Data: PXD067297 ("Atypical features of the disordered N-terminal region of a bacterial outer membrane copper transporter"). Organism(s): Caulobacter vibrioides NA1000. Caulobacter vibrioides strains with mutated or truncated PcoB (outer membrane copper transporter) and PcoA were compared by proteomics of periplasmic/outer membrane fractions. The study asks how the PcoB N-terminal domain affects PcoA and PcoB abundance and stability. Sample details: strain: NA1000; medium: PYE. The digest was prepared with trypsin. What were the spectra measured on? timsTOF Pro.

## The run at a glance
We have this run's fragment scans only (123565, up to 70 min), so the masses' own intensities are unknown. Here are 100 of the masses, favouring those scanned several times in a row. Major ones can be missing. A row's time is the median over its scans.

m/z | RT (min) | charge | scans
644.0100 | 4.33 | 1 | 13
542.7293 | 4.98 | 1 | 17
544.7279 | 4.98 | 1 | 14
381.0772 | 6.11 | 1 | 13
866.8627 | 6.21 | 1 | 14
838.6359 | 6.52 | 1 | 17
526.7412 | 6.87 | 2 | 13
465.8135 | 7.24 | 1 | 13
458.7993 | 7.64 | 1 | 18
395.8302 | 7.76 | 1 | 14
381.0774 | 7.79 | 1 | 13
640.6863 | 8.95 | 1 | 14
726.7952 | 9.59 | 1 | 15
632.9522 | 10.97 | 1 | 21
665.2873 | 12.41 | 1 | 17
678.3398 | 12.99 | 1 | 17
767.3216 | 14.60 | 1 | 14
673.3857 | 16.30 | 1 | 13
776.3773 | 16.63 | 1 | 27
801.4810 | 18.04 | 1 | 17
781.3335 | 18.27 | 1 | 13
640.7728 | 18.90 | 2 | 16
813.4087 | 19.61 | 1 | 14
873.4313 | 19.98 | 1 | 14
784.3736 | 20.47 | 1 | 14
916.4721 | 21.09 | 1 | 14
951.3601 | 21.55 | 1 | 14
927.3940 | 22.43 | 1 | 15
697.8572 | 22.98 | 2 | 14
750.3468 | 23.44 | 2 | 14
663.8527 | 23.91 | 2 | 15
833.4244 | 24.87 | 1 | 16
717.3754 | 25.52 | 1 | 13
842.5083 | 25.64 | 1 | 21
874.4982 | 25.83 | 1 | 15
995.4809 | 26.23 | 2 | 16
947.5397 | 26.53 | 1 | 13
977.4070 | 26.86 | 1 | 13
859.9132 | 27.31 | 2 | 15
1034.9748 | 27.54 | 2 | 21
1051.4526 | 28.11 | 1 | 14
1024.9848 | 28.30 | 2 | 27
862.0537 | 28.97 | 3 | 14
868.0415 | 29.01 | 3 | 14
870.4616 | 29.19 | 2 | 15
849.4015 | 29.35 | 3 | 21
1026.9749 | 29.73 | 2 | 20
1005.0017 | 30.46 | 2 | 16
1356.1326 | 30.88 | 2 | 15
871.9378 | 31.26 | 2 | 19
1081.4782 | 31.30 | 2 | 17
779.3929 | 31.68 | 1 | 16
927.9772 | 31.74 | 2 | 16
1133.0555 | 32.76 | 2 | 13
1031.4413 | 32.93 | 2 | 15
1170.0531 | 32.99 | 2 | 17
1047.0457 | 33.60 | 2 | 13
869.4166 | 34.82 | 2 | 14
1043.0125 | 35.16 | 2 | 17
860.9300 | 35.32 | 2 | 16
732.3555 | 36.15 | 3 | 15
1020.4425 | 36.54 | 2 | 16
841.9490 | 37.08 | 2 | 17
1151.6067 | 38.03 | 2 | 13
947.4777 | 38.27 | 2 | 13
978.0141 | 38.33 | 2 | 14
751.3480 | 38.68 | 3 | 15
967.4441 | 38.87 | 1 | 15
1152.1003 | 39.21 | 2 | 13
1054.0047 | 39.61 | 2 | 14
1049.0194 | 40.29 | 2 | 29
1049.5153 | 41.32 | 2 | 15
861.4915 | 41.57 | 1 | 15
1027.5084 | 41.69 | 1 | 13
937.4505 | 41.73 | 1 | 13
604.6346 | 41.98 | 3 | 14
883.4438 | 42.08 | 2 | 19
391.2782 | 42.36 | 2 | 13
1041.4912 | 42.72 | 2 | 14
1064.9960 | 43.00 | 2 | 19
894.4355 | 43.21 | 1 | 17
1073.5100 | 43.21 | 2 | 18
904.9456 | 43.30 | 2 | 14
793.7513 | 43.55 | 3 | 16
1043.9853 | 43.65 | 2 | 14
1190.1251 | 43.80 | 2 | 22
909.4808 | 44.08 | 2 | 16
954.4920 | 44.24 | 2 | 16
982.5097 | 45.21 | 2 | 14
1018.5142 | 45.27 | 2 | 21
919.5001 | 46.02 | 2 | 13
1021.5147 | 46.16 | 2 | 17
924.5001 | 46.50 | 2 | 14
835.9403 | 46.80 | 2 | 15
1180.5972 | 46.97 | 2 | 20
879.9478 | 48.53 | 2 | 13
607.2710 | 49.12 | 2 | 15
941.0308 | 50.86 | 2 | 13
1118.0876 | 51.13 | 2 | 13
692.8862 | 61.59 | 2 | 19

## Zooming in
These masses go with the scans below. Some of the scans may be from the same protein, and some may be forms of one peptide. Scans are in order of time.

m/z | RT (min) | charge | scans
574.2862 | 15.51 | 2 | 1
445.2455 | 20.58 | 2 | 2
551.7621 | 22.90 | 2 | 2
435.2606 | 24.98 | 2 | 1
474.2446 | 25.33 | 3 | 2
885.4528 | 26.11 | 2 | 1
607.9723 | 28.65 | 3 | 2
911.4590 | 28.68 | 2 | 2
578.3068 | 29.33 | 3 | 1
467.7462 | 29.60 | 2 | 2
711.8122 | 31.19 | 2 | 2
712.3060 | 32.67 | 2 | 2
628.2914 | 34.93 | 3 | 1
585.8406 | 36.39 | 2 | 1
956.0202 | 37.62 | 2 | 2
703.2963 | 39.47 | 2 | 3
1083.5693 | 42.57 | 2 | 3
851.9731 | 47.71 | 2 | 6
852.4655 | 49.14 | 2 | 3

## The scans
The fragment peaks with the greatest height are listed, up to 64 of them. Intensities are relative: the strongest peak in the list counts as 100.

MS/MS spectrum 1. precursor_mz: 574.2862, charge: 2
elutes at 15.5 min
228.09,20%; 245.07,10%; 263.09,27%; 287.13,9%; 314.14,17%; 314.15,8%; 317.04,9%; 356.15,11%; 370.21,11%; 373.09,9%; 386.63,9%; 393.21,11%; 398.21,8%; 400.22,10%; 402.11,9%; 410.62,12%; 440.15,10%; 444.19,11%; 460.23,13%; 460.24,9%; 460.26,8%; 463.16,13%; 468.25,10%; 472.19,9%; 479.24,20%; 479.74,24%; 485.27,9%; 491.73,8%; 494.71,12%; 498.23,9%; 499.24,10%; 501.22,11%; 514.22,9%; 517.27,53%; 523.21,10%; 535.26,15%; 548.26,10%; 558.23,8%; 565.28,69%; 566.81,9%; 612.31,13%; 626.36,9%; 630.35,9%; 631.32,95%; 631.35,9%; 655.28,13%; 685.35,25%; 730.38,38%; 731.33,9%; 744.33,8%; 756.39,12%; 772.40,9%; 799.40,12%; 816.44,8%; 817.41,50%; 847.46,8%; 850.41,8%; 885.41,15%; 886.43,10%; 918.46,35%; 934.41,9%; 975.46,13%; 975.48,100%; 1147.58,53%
Peak annotations: 460.26: y4, 730.38: y7, 817.41: y8, 918.46: y9, 975.48: y10, 517.27: b6, 631.32: b7, 287.13: y2-NH3, 799.40: y8-H2O, 479.24: y10-H2O²⁺, 479.74: y10-NH3²⁺, 565.28: p-H2O²⁺
Top candidate: TAGTSVNGGVRE - secure

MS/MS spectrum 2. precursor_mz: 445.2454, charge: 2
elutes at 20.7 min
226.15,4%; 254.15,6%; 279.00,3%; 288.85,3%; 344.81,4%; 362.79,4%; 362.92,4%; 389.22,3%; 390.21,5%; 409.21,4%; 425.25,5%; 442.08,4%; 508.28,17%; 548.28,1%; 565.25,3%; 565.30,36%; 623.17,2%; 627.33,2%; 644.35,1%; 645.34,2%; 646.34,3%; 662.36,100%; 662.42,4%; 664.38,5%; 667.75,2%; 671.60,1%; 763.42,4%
Peak annotations: 409.21: y3, 508.28: y4, 565.30: y5, 662.36: y6, 644.35: b6, 548.28: y5-NH3, 645.34: y6-NH3
Top candidate: QVPGVYAR - secure

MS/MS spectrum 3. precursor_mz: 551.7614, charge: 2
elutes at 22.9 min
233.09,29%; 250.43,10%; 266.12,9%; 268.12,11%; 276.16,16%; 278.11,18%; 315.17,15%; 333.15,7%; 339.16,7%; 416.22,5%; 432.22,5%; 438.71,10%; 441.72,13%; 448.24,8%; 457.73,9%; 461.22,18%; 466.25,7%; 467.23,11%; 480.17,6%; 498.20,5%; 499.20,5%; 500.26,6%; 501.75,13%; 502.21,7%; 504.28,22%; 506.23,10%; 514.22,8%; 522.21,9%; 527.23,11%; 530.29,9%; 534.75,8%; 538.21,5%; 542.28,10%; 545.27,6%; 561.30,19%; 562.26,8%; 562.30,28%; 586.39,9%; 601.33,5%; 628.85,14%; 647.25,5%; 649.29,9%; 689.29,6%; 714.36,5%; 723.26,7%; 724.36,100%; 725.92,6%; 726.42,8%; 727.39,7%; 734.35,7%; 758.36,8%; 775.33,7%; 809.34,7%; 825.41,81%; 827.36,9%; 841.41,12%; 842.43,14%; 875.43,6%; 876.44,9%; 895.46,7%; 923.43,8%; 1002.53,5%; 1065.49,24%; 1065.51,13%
Peak annotations: 276.16: y2, 504.28: y4, 561.30: y5, 724.36: y6, 825.41: y7, 278.11: b2, 827.36: b7, 461.22: y8-H2O²⁺, 809.34: b7-H2O
Top candidate: YNTYGLDTR - secure

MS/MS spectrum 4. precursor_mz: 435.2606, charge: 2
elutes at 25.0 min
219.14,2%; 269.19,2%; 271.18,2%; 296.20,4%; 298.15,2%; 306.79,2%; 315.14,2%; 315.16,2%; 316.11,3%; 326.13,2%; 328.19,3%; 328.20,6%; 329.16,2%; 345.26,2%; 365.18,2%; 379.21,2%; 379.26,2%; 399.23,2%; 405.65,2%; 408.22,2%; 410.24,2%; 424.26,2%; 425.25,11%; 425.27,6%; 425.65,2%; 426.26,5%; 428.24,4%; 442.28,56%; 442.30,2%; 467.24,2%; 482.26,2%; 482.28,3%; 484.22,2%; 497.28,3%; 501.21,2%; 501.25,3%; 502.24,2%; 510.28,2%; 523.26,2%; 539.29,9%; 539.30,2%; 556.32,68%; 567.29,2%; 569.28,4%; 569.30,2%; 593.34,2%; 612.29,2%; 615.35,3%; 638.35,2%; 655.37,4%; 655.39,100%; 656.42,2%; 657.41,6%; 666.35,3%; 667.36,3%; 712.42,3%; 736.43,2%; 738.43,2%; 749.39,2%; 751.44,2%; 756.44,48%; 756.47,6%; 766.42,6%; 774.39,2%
Peak annotations: 442.28: y4, 556.32: y5, 655.39: y6, 328.20: y6²⁺, 756.44: y7, 428.24: b4, 271.18: y2-NH3, 424.26: y4-H2O, 425.25: y4-NH3, 539.29: y5-NH3, 738.43: y7-H2O, 296.20: b3-H2O, 410.24: b4-H2O, 426.26: p-H2O²⁺, 315.16: internal TVN
Top candidate: LTVNPGLR - secure

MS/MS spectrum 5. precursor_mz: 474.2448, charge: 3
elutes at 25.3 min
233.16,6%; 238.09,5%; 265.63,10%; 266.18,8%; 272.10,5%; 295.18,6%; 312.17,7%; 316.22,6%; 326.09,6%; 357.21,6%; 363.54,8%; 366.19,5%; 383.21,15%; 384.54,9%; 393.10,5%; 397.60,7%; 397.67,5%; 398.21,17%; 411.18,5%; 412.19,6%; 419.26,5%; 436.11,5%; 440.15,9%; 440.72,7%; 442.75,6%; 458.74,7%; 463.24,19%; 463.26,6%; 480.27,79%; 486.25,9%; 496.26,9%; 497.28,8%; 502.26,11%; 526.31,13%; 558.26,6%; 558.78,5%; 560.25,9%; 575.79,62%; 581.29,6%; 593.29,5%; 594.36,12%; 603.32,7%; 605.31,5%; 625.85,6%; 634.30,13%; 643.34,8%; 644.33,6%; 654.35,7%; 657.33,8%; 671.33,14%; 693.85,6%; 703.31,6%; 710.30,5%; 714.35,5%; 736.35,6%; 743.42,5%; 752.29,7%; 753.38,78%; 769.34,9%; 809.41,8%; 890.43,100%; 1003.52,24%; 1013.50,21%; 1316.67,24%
Peak annotations: 312.17: y2, 383.21: y3, 480.27: y4, 753.38: y6, 890.43: y7, 1003.52: y8, 502.26: y8²⁺, 575.79: y9²⁺, 366.19: y3-NH3, 463.24: y4-NH3, 736.35: y6-NH3, 411.18: internal LHC(cam), 497.28: internal VFLH
Top candidate: NGVFLHC(cam)LPAHR - secure

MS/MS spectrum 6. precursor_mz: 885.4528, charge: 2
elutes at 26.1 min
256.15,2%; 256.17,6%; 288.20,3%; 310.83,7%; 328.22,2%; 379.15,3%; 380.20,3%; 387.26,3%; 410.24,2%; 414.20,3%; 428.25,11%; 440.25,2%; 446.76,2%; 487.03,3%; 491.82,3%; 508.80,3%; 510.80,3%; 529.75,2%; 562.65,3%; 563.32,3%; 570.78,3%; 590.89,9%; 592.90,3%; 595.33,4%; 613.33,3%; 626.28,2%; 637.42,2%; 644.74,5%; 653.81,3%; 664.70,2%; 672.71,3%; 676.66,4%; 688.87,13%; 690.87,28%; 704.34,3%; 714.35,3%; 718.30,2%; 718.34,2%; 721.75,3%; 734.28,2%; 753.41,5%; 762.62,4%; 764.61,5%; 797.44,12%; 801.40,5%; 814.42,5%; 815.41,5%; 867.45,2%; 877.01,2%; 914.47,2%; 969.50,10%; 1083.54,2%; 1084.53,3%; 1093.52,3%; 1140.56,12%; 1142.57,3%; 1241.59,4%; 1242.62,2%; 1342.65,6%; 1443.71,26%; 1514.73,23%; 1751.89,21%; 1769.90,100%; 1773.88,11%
Peak annotations: 288.20: y2, 637.42: y5, 797.44: y6, 969.50: y8, 1083.54: y9, 1140.56: y10, 570.78: y10²⁺, 1241.59: y11, 1342.65: y12, 1443.71: y13, 1514.73: y14, 814.42: y15²⁺, 256.17: b3, 428.25: b5, 801.40: b9, 410.24: b5-H2O, 1769.90: p
Top candidate: AAIATTTGNGDC(cam)HLVLR - secure

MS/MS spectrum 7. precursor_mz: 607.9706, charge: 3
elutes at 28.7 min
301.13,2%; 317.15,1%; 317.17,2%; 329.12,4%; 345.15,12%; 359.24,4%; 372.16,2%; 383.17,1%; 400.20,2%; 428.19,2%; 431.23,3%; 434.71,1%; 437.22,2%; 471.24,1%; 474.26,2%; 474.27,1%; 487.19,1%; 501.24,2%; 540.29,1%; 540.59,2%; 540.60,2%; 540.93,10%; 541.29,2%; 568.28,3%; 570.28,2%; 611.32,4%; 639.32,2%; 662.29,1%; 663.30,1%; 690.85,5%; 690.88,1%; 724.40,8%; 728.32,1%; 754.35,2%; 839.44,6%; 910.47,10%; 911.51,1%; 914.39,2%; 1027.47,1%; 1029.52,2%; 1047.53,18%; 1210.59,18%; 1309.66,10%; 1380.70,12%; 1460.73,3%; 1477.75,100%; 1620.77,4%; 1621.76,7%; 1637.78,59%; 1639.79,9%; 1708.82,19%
Peak annotations: 359.24: y3, 474.26: y4, 611.32: y5, 724.40: y6, 839.44: y7, 910.47: y8, 1047.53: y9, 1210.59: y10, 1309.66: y11, 1380.70: y12, 690.85: y12²⁺, 1477.75: y13, 1637.78: y14, 1708.82: y15, 570.28: y15³⁺, 345.15: b3, 1029.52: y9-H2O, 1460.73: y13-NH3, 1620.77: y14-NH3, 317.17: a3, 301.13: internal YH, 400.20: internal VYH, 428.19: internal C(cam)PAV, 431.23: internal PAVY, 471.24: internal AVYH, 487.19: internal YHAD, 568.28: internal PAVYH, 639.32: internal PAVYHA, 1621.76: y14-NH3 M+1
Top candidate: IAC(cam)PAVYHADLHDLAR - secure

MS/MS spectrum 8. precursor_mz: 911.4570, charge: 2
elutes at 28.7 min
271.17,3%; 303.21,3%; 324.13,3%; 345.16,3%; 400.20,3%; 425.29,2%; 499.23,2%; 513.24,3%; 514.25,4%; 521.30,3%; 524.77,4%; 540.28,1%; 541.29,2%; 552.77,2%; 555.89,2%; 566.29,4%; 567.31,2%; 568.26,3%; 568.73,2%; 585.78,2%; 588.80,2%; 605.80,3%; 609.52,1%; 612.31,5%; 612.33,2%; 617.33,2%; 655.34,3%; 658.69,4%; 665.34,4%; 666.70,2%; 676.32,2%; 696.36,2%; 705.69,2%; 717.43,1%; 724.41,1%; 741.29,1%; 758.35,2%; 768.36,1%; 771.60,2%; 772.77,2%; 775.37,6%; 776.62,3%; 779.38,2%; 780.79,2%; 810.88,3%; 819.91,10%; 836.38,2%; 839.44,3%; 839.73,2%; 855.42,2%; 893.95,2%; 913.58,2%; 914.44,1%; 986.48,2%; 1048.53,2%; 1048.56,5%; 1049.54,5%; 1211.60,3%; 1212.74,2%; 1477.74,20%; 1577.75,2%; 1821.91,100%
The same neutral mass as scan 7, at another charge and at about the same time. The peaks in common include scan 7's b3, y6, y7 and y13.
Peak annotations: 724.41: y6, 839.44: y7, 605.80: y10²⁺, 655.34: y11²⁺, 1477.74: y13, 345.16: b3, 513.24: b5, 612.31: b6, 775.37: b7, 1211.60: b11, 810.88: y14-NH3²⁺
Top candidate: IAC(cam)PAVYHADLHDLAR - probable

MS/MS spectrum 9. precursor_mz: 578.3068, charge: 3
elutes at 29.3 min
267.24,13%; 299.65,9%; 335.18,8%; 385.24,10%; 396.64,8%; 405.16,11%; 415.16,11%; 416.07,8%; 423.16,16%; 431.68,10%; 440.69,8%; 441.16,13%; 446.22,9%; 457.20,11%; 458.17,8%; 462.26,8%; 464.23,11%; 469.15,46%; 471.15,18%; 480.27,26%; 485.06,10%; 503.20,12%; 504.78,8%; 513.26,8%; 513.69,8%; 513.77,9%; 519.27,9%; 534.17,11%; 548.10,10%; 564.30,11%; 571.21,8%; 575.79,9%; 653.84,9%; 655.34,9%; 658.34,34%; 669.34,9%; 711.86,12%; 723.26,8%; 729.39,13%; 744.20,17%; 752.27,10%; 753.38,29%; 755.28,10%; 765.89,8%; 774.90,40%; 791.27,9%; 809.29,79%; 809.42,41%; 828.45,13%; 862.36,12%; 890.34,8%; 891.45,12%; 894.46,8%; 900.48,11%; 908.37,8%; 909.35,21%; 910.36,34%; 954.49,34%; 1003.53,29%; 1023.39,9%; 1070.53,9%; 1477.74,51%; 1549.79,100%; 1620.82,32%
Against scan 5, this peptide measures about 312.19 Da heavier. The peaks in common include that scan's y4, y6, y8 and y9²⁺.
Peak annotations: 480.27: y4, 753.38: y6, 1003.53: y8, 575.79: y9²⁺, 653.84: y11²⁺, 1477.74: y13, 774.90: y14²⁺, 462.26: y4-H2O
Top candidate: LAAGNGVFLHC(cam)LPAHR - probable

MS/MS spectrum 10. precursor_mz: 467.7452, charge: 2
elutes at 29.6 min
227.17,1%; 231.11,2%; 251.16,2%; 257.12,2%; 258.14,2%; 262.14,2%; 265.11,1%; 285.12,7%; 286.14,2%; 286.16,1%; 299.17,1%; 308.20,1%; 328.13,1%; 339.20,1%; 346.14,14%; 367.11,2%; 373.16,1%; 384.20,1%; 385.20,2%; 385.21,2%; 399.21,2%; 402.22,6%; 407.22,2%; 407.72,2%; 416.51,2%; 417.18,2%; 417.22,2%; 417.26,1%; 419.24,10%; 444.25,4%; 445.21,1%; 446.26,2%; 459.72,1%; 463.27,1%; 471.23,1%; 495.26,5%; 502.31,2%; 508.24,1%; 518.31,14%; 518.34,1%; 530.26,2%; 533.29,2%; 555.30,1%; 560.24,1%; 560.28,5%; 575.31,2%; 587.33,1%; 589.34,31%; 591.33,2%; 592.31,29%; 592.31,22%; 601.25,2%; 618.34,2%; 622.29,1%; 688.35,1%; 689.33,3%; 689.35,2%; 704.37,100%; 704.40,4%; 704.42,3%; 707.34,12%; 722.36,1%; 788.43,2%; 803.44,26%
Peak annotations: 419.24: y3, 518.31: y4, 589.34: y5, 704.37: y6, 803.44: y7, 231.11: b2, 346.14: b3, 417.18: b4, 402.22: y3-NH3, 328.13: b3-H2O, 286.14: internal VDA
Top candidate: MVDAVMIR - secure

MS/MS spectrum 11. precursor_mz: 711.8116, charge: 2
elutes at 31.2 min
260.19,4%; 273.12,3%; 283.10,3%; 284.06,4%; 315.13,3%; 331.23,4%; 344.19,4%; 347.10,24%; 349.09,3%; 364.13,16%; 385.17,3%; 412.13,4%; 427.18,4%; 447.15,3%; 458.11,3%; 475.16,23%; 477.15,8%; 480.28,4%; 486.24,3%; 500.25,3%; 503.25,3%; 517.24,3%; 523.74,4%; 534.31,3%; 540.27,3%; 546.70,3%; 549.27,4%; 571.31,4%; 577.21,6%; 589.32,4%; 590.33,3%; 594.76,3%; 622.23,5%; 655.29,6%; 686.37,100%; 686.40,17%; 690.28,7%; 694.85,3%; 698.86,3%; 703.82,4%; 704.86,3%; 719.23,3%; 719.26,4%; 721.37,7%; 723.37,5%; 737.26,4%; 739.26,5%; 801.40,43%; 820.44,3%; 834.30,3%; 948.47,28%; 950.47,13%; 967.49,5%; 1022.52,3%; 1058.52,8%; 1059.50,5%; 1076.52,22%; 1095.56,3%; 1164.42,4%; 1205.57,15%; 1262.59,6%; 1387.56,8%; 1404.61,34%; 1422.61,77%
Peak annotations: 589.32: y5, 686.37: y6, 801.40: y7, 948.47: y8, 1076.52: y9, 1205.57: y10, 1262.59: y11, 347.10: b3, 475.16: b4, 622.23: b5, 737.26: b6, 834.30: b7, 571.31: y5-H2O, 1058.52: y9-H2O, 1059.50: y9-NH3, 594.76: y10-NH3²⁺, 719.26: b6-H2O, 1422.61: p, 315.13: internal GEQ, 540.27: internal PEEAL
Top candidate: C(cam)GEQFDPEEALK - secure

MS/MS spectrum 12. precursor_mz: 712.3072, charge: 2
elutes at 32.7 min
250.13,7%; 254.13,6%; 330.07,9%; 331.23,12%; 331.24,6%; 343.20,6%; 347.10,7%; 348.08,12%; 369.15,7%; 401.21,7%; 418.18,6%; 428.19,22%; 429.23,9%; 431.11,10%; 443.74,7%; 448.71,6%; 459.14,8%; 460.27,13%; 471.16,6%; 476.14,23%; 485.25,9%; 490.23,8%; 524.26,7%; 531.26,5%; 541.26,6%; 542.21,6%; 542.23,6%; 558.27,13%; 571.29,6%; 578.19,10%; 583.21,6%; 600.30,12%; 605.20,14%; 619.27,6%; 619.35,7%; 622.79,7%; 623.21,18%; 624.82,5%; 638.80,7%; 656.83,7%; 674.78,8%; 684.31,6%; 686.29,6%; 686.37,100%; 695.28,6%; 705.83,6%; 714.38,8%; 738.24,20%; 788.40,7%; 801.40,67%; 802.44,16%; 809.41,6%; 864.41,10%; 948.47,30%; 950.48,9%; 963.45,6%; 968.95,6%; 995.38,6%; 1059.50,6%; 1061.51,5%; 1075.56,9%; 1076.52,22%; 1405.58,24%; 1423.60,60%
Peak annotations: 331.24: y3, 460.27: y4, 686.37: y6, 801.40: y7, 401.21: y7²⁺, 948.47: y8, 347.10: b3, 476.14: b4, 623.21: b5, 738.24: b6, 1059.50: y9-H2O, 605.20: b5-H2O, 1423.60: p
Top candidate: C(cam)GEQ(deam)FDPEEALK - uncertain

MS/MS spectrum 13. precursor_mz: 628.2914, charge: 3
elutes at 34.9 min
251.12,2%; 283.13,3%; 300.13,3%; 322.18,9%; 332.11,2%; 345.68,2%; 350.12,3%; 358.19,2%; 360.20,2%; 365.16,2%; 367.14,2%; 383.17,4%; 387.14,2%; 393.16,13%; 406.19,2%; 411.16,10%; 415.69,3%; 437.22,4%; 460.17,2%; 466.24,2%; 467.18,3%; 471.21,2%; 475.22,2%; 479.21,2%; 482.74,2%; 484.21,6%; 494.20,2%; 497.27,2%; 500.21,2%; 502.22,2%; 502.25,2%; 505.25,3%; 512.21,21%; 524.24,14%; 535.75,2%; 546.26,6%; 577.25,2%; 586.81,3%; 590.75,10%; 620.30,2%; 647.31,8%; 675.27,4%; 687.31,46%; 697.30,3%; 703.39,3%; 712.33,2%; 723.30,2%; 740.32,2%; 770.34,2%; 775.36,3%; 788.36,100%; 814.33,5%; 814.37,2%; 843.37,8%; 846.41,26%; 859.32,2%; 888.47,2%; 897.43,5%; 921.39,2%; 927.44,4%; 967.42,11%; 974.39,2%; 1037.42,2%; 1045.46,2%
Peak annotations: 360.20: y3, 475.22: y4, 546.26: y5, 647.31: y6, 775.36: y7, 846.41: y8, 723.30: b6, 251.12: a2
Top candidate: MFTDDLNTVAQTADGQR - probable

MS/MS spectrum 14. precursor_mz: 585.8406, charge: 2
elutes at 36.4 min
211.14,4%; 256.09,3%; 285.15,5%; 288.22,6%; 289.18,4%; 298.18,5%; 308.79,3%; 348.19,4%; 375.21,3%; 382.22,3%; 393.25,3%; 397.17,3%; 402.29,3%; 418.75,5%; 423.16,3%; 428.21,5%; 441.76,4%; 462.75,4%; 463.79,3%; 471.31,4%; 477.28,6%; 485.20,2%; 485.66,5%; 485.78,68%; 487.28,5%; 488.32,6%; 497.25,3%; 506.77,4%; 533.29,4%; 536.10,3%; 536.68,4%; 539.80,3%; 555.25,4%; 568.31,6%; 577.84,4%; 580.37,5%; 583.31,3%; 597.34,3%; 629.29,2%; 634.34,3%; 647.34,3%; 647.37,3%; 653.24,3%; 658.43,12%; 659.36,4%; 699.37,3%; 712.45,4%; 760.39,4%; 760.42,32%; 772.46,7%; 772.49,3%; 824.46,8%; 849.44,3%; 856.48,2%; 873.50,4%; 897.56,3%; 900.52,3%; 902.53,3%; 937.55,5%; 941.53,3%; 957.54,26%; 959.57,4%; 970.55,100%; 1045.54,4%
Peak annotations: 533.29: y5, 647.34: y6, 760.42: y7, 873.50: y8, 970.55: y9, 485.78: y9²⁺, 298.18: b3, 856.48: y8-NH3, 393.25: b4-H2O
Top candidate: TVPIINGLTDK - secure

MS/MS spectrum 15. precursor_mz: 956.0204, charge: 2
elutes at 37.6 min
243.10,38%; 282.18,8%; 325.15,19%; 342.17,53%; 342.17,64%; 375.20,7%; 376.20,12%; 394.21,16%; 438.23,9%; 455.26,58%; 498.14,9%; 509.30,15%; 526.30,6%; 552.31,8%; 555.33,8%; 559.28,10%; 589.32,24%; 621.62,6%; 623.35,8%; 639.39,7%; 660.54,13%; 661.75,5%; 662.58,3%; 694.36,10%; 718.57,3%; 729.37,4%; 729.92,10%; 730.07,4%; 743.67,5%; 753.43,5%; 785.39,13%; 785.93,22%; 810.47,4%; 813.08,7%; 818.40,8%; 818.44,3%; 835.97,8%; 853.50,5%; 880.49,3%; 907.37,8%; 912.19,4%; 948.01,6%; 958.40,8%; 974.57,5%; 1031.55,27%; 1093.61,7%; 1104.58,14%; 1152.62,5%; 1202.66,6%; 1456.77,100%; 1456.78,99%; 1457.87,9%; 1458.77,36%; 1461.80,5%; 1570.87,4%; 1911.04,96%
Peak annotations: 375.20: y4, 589.32: y6, 818.44: y9, 1031.55: y12, 1456.77: y17, 243.10: b2, 342.17: b3, 455.26: b4, 552.31: b5, 623.35: b6, 880.49: b9, 1093.61: b12, 325.15: b3-NH3, 438.23: b4-NH3, 282.18: internal IPA
Top candidate: NQVIPASVAGGVGATLTNGGK - probable

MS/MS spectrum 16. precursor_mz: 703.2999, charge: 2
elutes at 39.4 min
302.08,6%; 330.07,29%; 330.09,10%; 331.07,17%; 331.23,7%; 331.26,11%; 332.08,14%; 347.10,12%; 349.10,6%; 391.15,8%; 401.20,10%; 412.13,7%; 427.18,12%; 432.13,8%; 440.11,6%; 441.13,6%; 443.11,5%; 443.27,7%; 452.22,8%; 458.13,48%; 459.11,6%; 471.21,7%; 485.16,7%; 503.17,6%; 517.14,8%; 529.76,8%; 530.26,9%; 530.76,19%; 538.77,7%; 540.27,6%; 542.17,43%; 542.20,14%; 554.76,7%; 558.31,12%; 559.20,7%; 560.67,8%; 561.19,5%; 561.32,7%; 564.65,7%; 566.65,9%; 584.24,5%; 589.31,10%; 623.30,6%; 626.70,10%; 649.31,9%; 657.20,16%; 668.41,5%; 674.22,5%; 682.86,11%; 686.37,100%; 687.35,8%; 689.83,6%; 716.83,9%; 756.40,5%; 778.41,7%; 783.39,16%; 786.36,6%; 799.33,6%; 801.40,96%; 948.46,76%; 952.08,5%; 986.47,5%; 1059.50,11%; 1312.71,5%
Compared with scan 11, this peptide measures about 17.02 Da lighter. Recurring here: scan 11's b3, y5, y6, y7 and y8. Shifted by that mass: that scan's b4 to 458.13, y9 to 1059.50.
Peak annotations: 331.23: y3, 589.31: y5, 686.37: y6, 801.40: y7, 401.20: y7²⁺, 948.46: y8, 1059.50: y9, 530.26: y9²⁺, 623.30: y11²⁺, 347.10: b3, 458.13: b4, 783.39: y7-H2O, 427.18: internal PEEA
Top candidate: C(cam)GEQ(-nh3)FDPEEALK - favoured

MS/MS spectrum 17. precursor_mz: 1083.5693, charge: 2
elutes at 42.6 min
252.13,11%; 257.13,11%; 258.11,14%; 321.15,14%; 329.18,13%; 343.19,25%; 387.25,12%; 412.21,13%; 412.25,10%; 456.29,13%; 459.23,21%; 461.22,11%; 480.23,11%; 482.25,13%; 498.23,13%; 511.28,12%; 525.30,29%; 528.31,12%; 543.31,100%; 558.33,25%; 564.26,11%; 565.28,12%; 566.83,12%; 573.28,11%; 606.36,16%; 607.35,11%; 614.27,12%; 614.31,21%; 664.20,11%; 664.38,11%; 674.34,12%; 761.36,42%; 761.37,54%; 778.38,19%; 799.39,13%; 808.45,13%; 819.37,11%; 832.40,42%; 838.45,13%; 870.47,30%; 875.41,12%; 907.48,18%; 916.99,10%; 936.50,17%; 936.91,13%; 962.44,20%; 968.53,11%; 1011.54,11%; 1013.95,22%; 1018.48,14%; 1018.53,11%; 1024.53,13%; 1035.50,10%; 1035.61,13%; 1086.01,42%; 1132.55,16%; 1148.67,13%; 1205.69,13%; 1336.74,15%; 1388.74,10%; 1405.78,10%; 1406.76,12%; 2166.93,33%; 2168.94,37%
Peak annotations: 761.37: y8, 832.40: y9, 1018.48: y11, 343.19: b3, 456.29: b4, 543.31: b5, 808.45: b8, 936.50: b9, 1148.67: b11, 1205.69: b12, 1405.78: b14, 525.30: b5-H2O, 1388.74: b14-NH3, 258.11: internal GEA, 606.36: internal PPAQVI
Top candidate: LQTLSPPAQVIGEAPATSSVAE - probable

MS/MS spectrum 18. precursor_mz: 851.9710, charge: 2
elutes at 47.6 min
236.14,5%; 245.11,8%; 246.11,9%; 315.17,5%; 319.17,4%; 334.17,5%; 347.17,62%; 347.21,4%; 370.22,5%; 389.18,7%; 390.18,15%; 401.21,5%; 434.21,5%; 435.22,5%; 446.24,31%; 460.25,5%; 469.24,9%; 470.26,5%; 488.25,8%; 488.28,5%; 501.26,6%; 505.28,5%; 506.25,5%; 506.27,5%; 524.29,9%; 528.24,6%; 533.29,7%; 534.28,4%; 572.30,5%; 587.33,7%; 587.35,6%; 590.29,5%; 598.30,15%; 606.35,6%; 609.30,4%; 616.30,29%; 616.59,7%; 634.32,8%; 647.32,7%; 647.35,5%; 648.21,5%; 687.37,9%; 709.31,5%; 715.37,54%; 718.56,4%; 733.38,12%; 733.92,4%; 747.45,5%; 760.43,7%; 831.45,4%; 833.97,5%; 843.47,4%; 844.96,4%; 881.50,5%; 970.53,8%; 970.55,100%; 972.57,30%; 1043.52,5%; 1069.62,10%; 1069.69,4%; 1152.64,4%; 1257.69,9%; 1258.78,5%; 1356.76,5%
Against scan 14, this peptide measures about 532.26 Da heavier. The peaks in common include scan 14's y5, y6, y7 and y9.
Peak annotations: 533.29: y5, 647.32: y6, 760.43: y7, 970.55: y9, 1069.62: y10, 1257.69: y12, 1356.76: y13, 347.17: b3, 446.24: b4, 634.32: b6, 733.38: b7, 245.11: y2-NH3, 733.92: y14-H2O²⁺, 616.30: b6-H2O, 715.37: b7-H2O, 1152.64: b11-H2O, 319.17: a3, 843.47: p-NH3²⁺
Top candidate: FAQVSTVPIINGLTDK - probable

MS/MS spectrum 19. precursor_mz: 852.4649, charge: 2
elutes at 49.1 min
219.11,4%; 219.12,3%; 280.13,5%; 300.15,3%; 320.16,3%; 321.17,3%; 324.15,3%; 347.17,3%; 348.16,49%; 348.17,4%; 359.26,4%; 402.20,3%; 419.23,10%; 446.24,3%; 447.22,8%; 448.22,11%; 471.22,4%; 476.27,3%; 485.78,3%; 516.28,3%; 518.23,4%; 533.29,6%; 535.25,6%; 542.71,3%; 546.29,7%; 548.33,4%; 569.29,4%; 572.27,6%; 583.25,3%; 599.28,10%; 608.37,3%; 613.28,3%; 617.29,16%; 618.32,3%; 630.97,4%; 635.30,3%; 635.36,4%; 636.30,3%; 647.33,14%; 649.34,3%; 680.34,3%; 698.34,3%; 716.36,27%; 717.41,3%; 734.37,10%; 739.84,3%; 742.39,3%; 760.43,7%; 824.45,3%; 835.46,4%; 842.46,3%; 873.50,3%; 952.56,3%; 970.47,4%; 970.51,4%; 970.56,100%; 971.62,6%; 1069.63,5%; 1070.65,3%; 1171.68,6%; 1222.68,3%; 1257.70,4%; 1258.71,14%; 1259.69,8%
Against scan 18, the neutral mass is about 0.99 Da heavier. Shared peaks include scan 18's y5, y6, y7, y9, y10 and y12. Moved by the same mass: scan 18's b3 to 348.16, b4 to 447.22, b6 to 635.30, b7 to 734.37.
Peak annotations: 476.27: y4, 533.29: y5, 647.33: y6, 760.43: y7, 873.50: y8, 970.56: y9, 485.78: y9²⁺, 1069.63: y10, 1257.70: y12, 348.16: b3, 447.22: b4, 635.30: b6, 734.37: b7, 952.56: y9-H2O, 617.29: b6-H2O, 716.36: b7-H2O, 320.16: a3, 419.23: a4, 608.37: internal PIINGL
Top candidate: FAQ(deam)VSTVPIINGLTDK - secure

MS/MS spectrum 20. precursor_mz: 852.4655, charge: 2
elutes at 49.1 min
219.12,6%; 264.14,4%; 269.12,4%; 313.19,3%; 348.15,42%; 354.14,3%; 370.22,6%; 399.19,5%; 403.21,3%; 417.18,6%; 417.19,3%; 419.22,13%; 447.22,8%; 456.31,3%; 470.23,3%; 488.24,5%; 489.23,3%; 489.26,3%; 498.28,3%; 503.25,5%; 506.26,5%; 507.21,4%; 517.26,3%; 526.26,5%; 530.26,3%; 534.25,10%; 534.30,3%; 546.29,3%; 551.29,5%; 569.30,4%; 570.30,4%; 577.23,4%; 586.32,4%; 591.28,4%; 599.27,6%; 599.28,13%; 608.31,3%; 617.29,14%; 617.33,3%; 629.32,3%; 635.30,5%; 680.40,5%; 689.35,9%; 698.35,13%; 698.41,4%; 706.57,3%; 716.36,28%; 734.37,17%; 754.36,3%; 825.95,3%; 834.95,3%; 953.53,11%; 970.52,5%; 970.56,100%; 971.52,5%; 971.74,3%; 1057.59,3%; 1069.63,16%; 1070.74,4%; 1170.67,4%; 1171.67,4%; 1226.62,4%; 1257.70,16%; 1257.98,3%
The same precursor as scan 19 and at about the same time. Shared peaks include scan 19's b3, b4, b6, b7, y9, y10 and y12.
Peak annotations: 970.56: y9, 1069.63: y10, 1170.67: y11, 1257.70: y12, 219.12: b2, 348.15: b3, 447.22: b4, 534.25: b5, 635.30: b6, 734.37: b7, 1057.59: b10, 629.32: y6-H2O, 953.53: y9-NH3, 617.29: b6-H2O, 716.36: b7-H2O, 419.22: a4, 506.26: a5, 417.19: internal Q(deam)VST, 1171.67: y11 M+1
Top candidate: FAQ(deam)VSTVPIINGLTDK - probable

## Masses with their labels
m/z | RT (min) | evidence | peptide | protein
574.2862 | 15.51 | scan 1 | TAGTSVNGGVRE | TonB-dependent receptor (A0A0H3C625)
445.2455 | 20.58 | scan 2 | QVPGVYAR | TonB-dependent receptor (A0A0H3C625)
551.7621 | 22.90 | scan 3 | YNTYGLDTR | TonB-dependent receptor (A0A0H3C625)
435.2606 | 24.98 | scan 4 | LTVNPGLR | TonB-dependent receptor (A0A0H3C625)
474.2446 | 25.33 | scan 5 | NGVFLHC(cam)LPAHR | argF
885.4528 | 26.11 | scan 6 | AAIATTTGNGDC(cam)HLVLR | Phospho-2-dehydro-3-deoxyheptonate aldolase (A0A0H3C6M7)
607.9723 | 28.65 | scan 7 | IAC(cam)PAVYHADLHDLAR | argF
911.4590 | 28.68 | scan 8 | IAC(cam)PAVYHADLHDLAR | argF
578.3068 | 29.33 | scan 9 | LAAGNGVFLHC(cam)LPAHR | argF
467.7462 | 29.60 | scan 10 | MVDAVMIR | argF
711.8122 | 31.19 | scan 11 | C(cam)GEQFDPEEALK | TIGR02300 family protein (A0A0H3CDT2)
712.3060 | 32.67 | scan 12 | C(cam)GEQ(deam)FDPEEALK (only a guess) | TIGR02300 family protein (A0A0H3CDT2), if the peptide is right
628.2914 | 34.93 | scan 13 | MFTDDLNTVAQTADGQR | TonB-dependent receptor (A0A0H3C625)
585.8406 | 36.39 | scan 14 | TVPIINGLTDK | argF
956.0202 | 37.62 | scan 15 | NQVIPASVAGGVGATLTNGGK | TonB-dependent receptor (A0A0H3C625)
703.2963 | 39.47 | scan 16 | C(cam)GEQ(-nh3)FDPEEALK (uncertain) | TIGR02300 family protein (A0A0H3CDT2), if the peptide is right
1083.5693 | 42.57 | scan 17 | LQTLSPPAQVIGEAPATSSVAE | Phospho-2-dehydro-3-deoxyheptonate aldolase (A0A0H3C6M7)
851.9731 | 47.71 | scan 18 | FAQVSTVPIINGLTDK | argF
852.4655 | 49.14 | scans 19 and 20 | FAQ(deam)VSTVPIINGLTDK | argF

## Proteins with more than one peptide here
- Scans 1, 2, 3, 4, 13 and 15: 6 peptides of TonB-dependent receptor (CCNA_00138, A0A0H3C625). These scans cover residues 87-94, 356-364, 403-414, 436-443, 542-562 and 654-670 of its 730 residues.
- Scans 5, 7, 8, 9, 10, 14, 18, 19 and 20: 6 peptides of Ornithine carbamoyltransferase (argF, Q9A653). These scans cover residues 103-110, 120-135, 186-201 and 257-272 of its 311 residues.
- Scans 6 and 17: 2 peptides of Phospho-2-dehydro-3-deoxyheptonate aldolase (CCNA_01463, A0A0H3C6M7). These scans cover residues 24-45 and 229-245 of its 369 residues.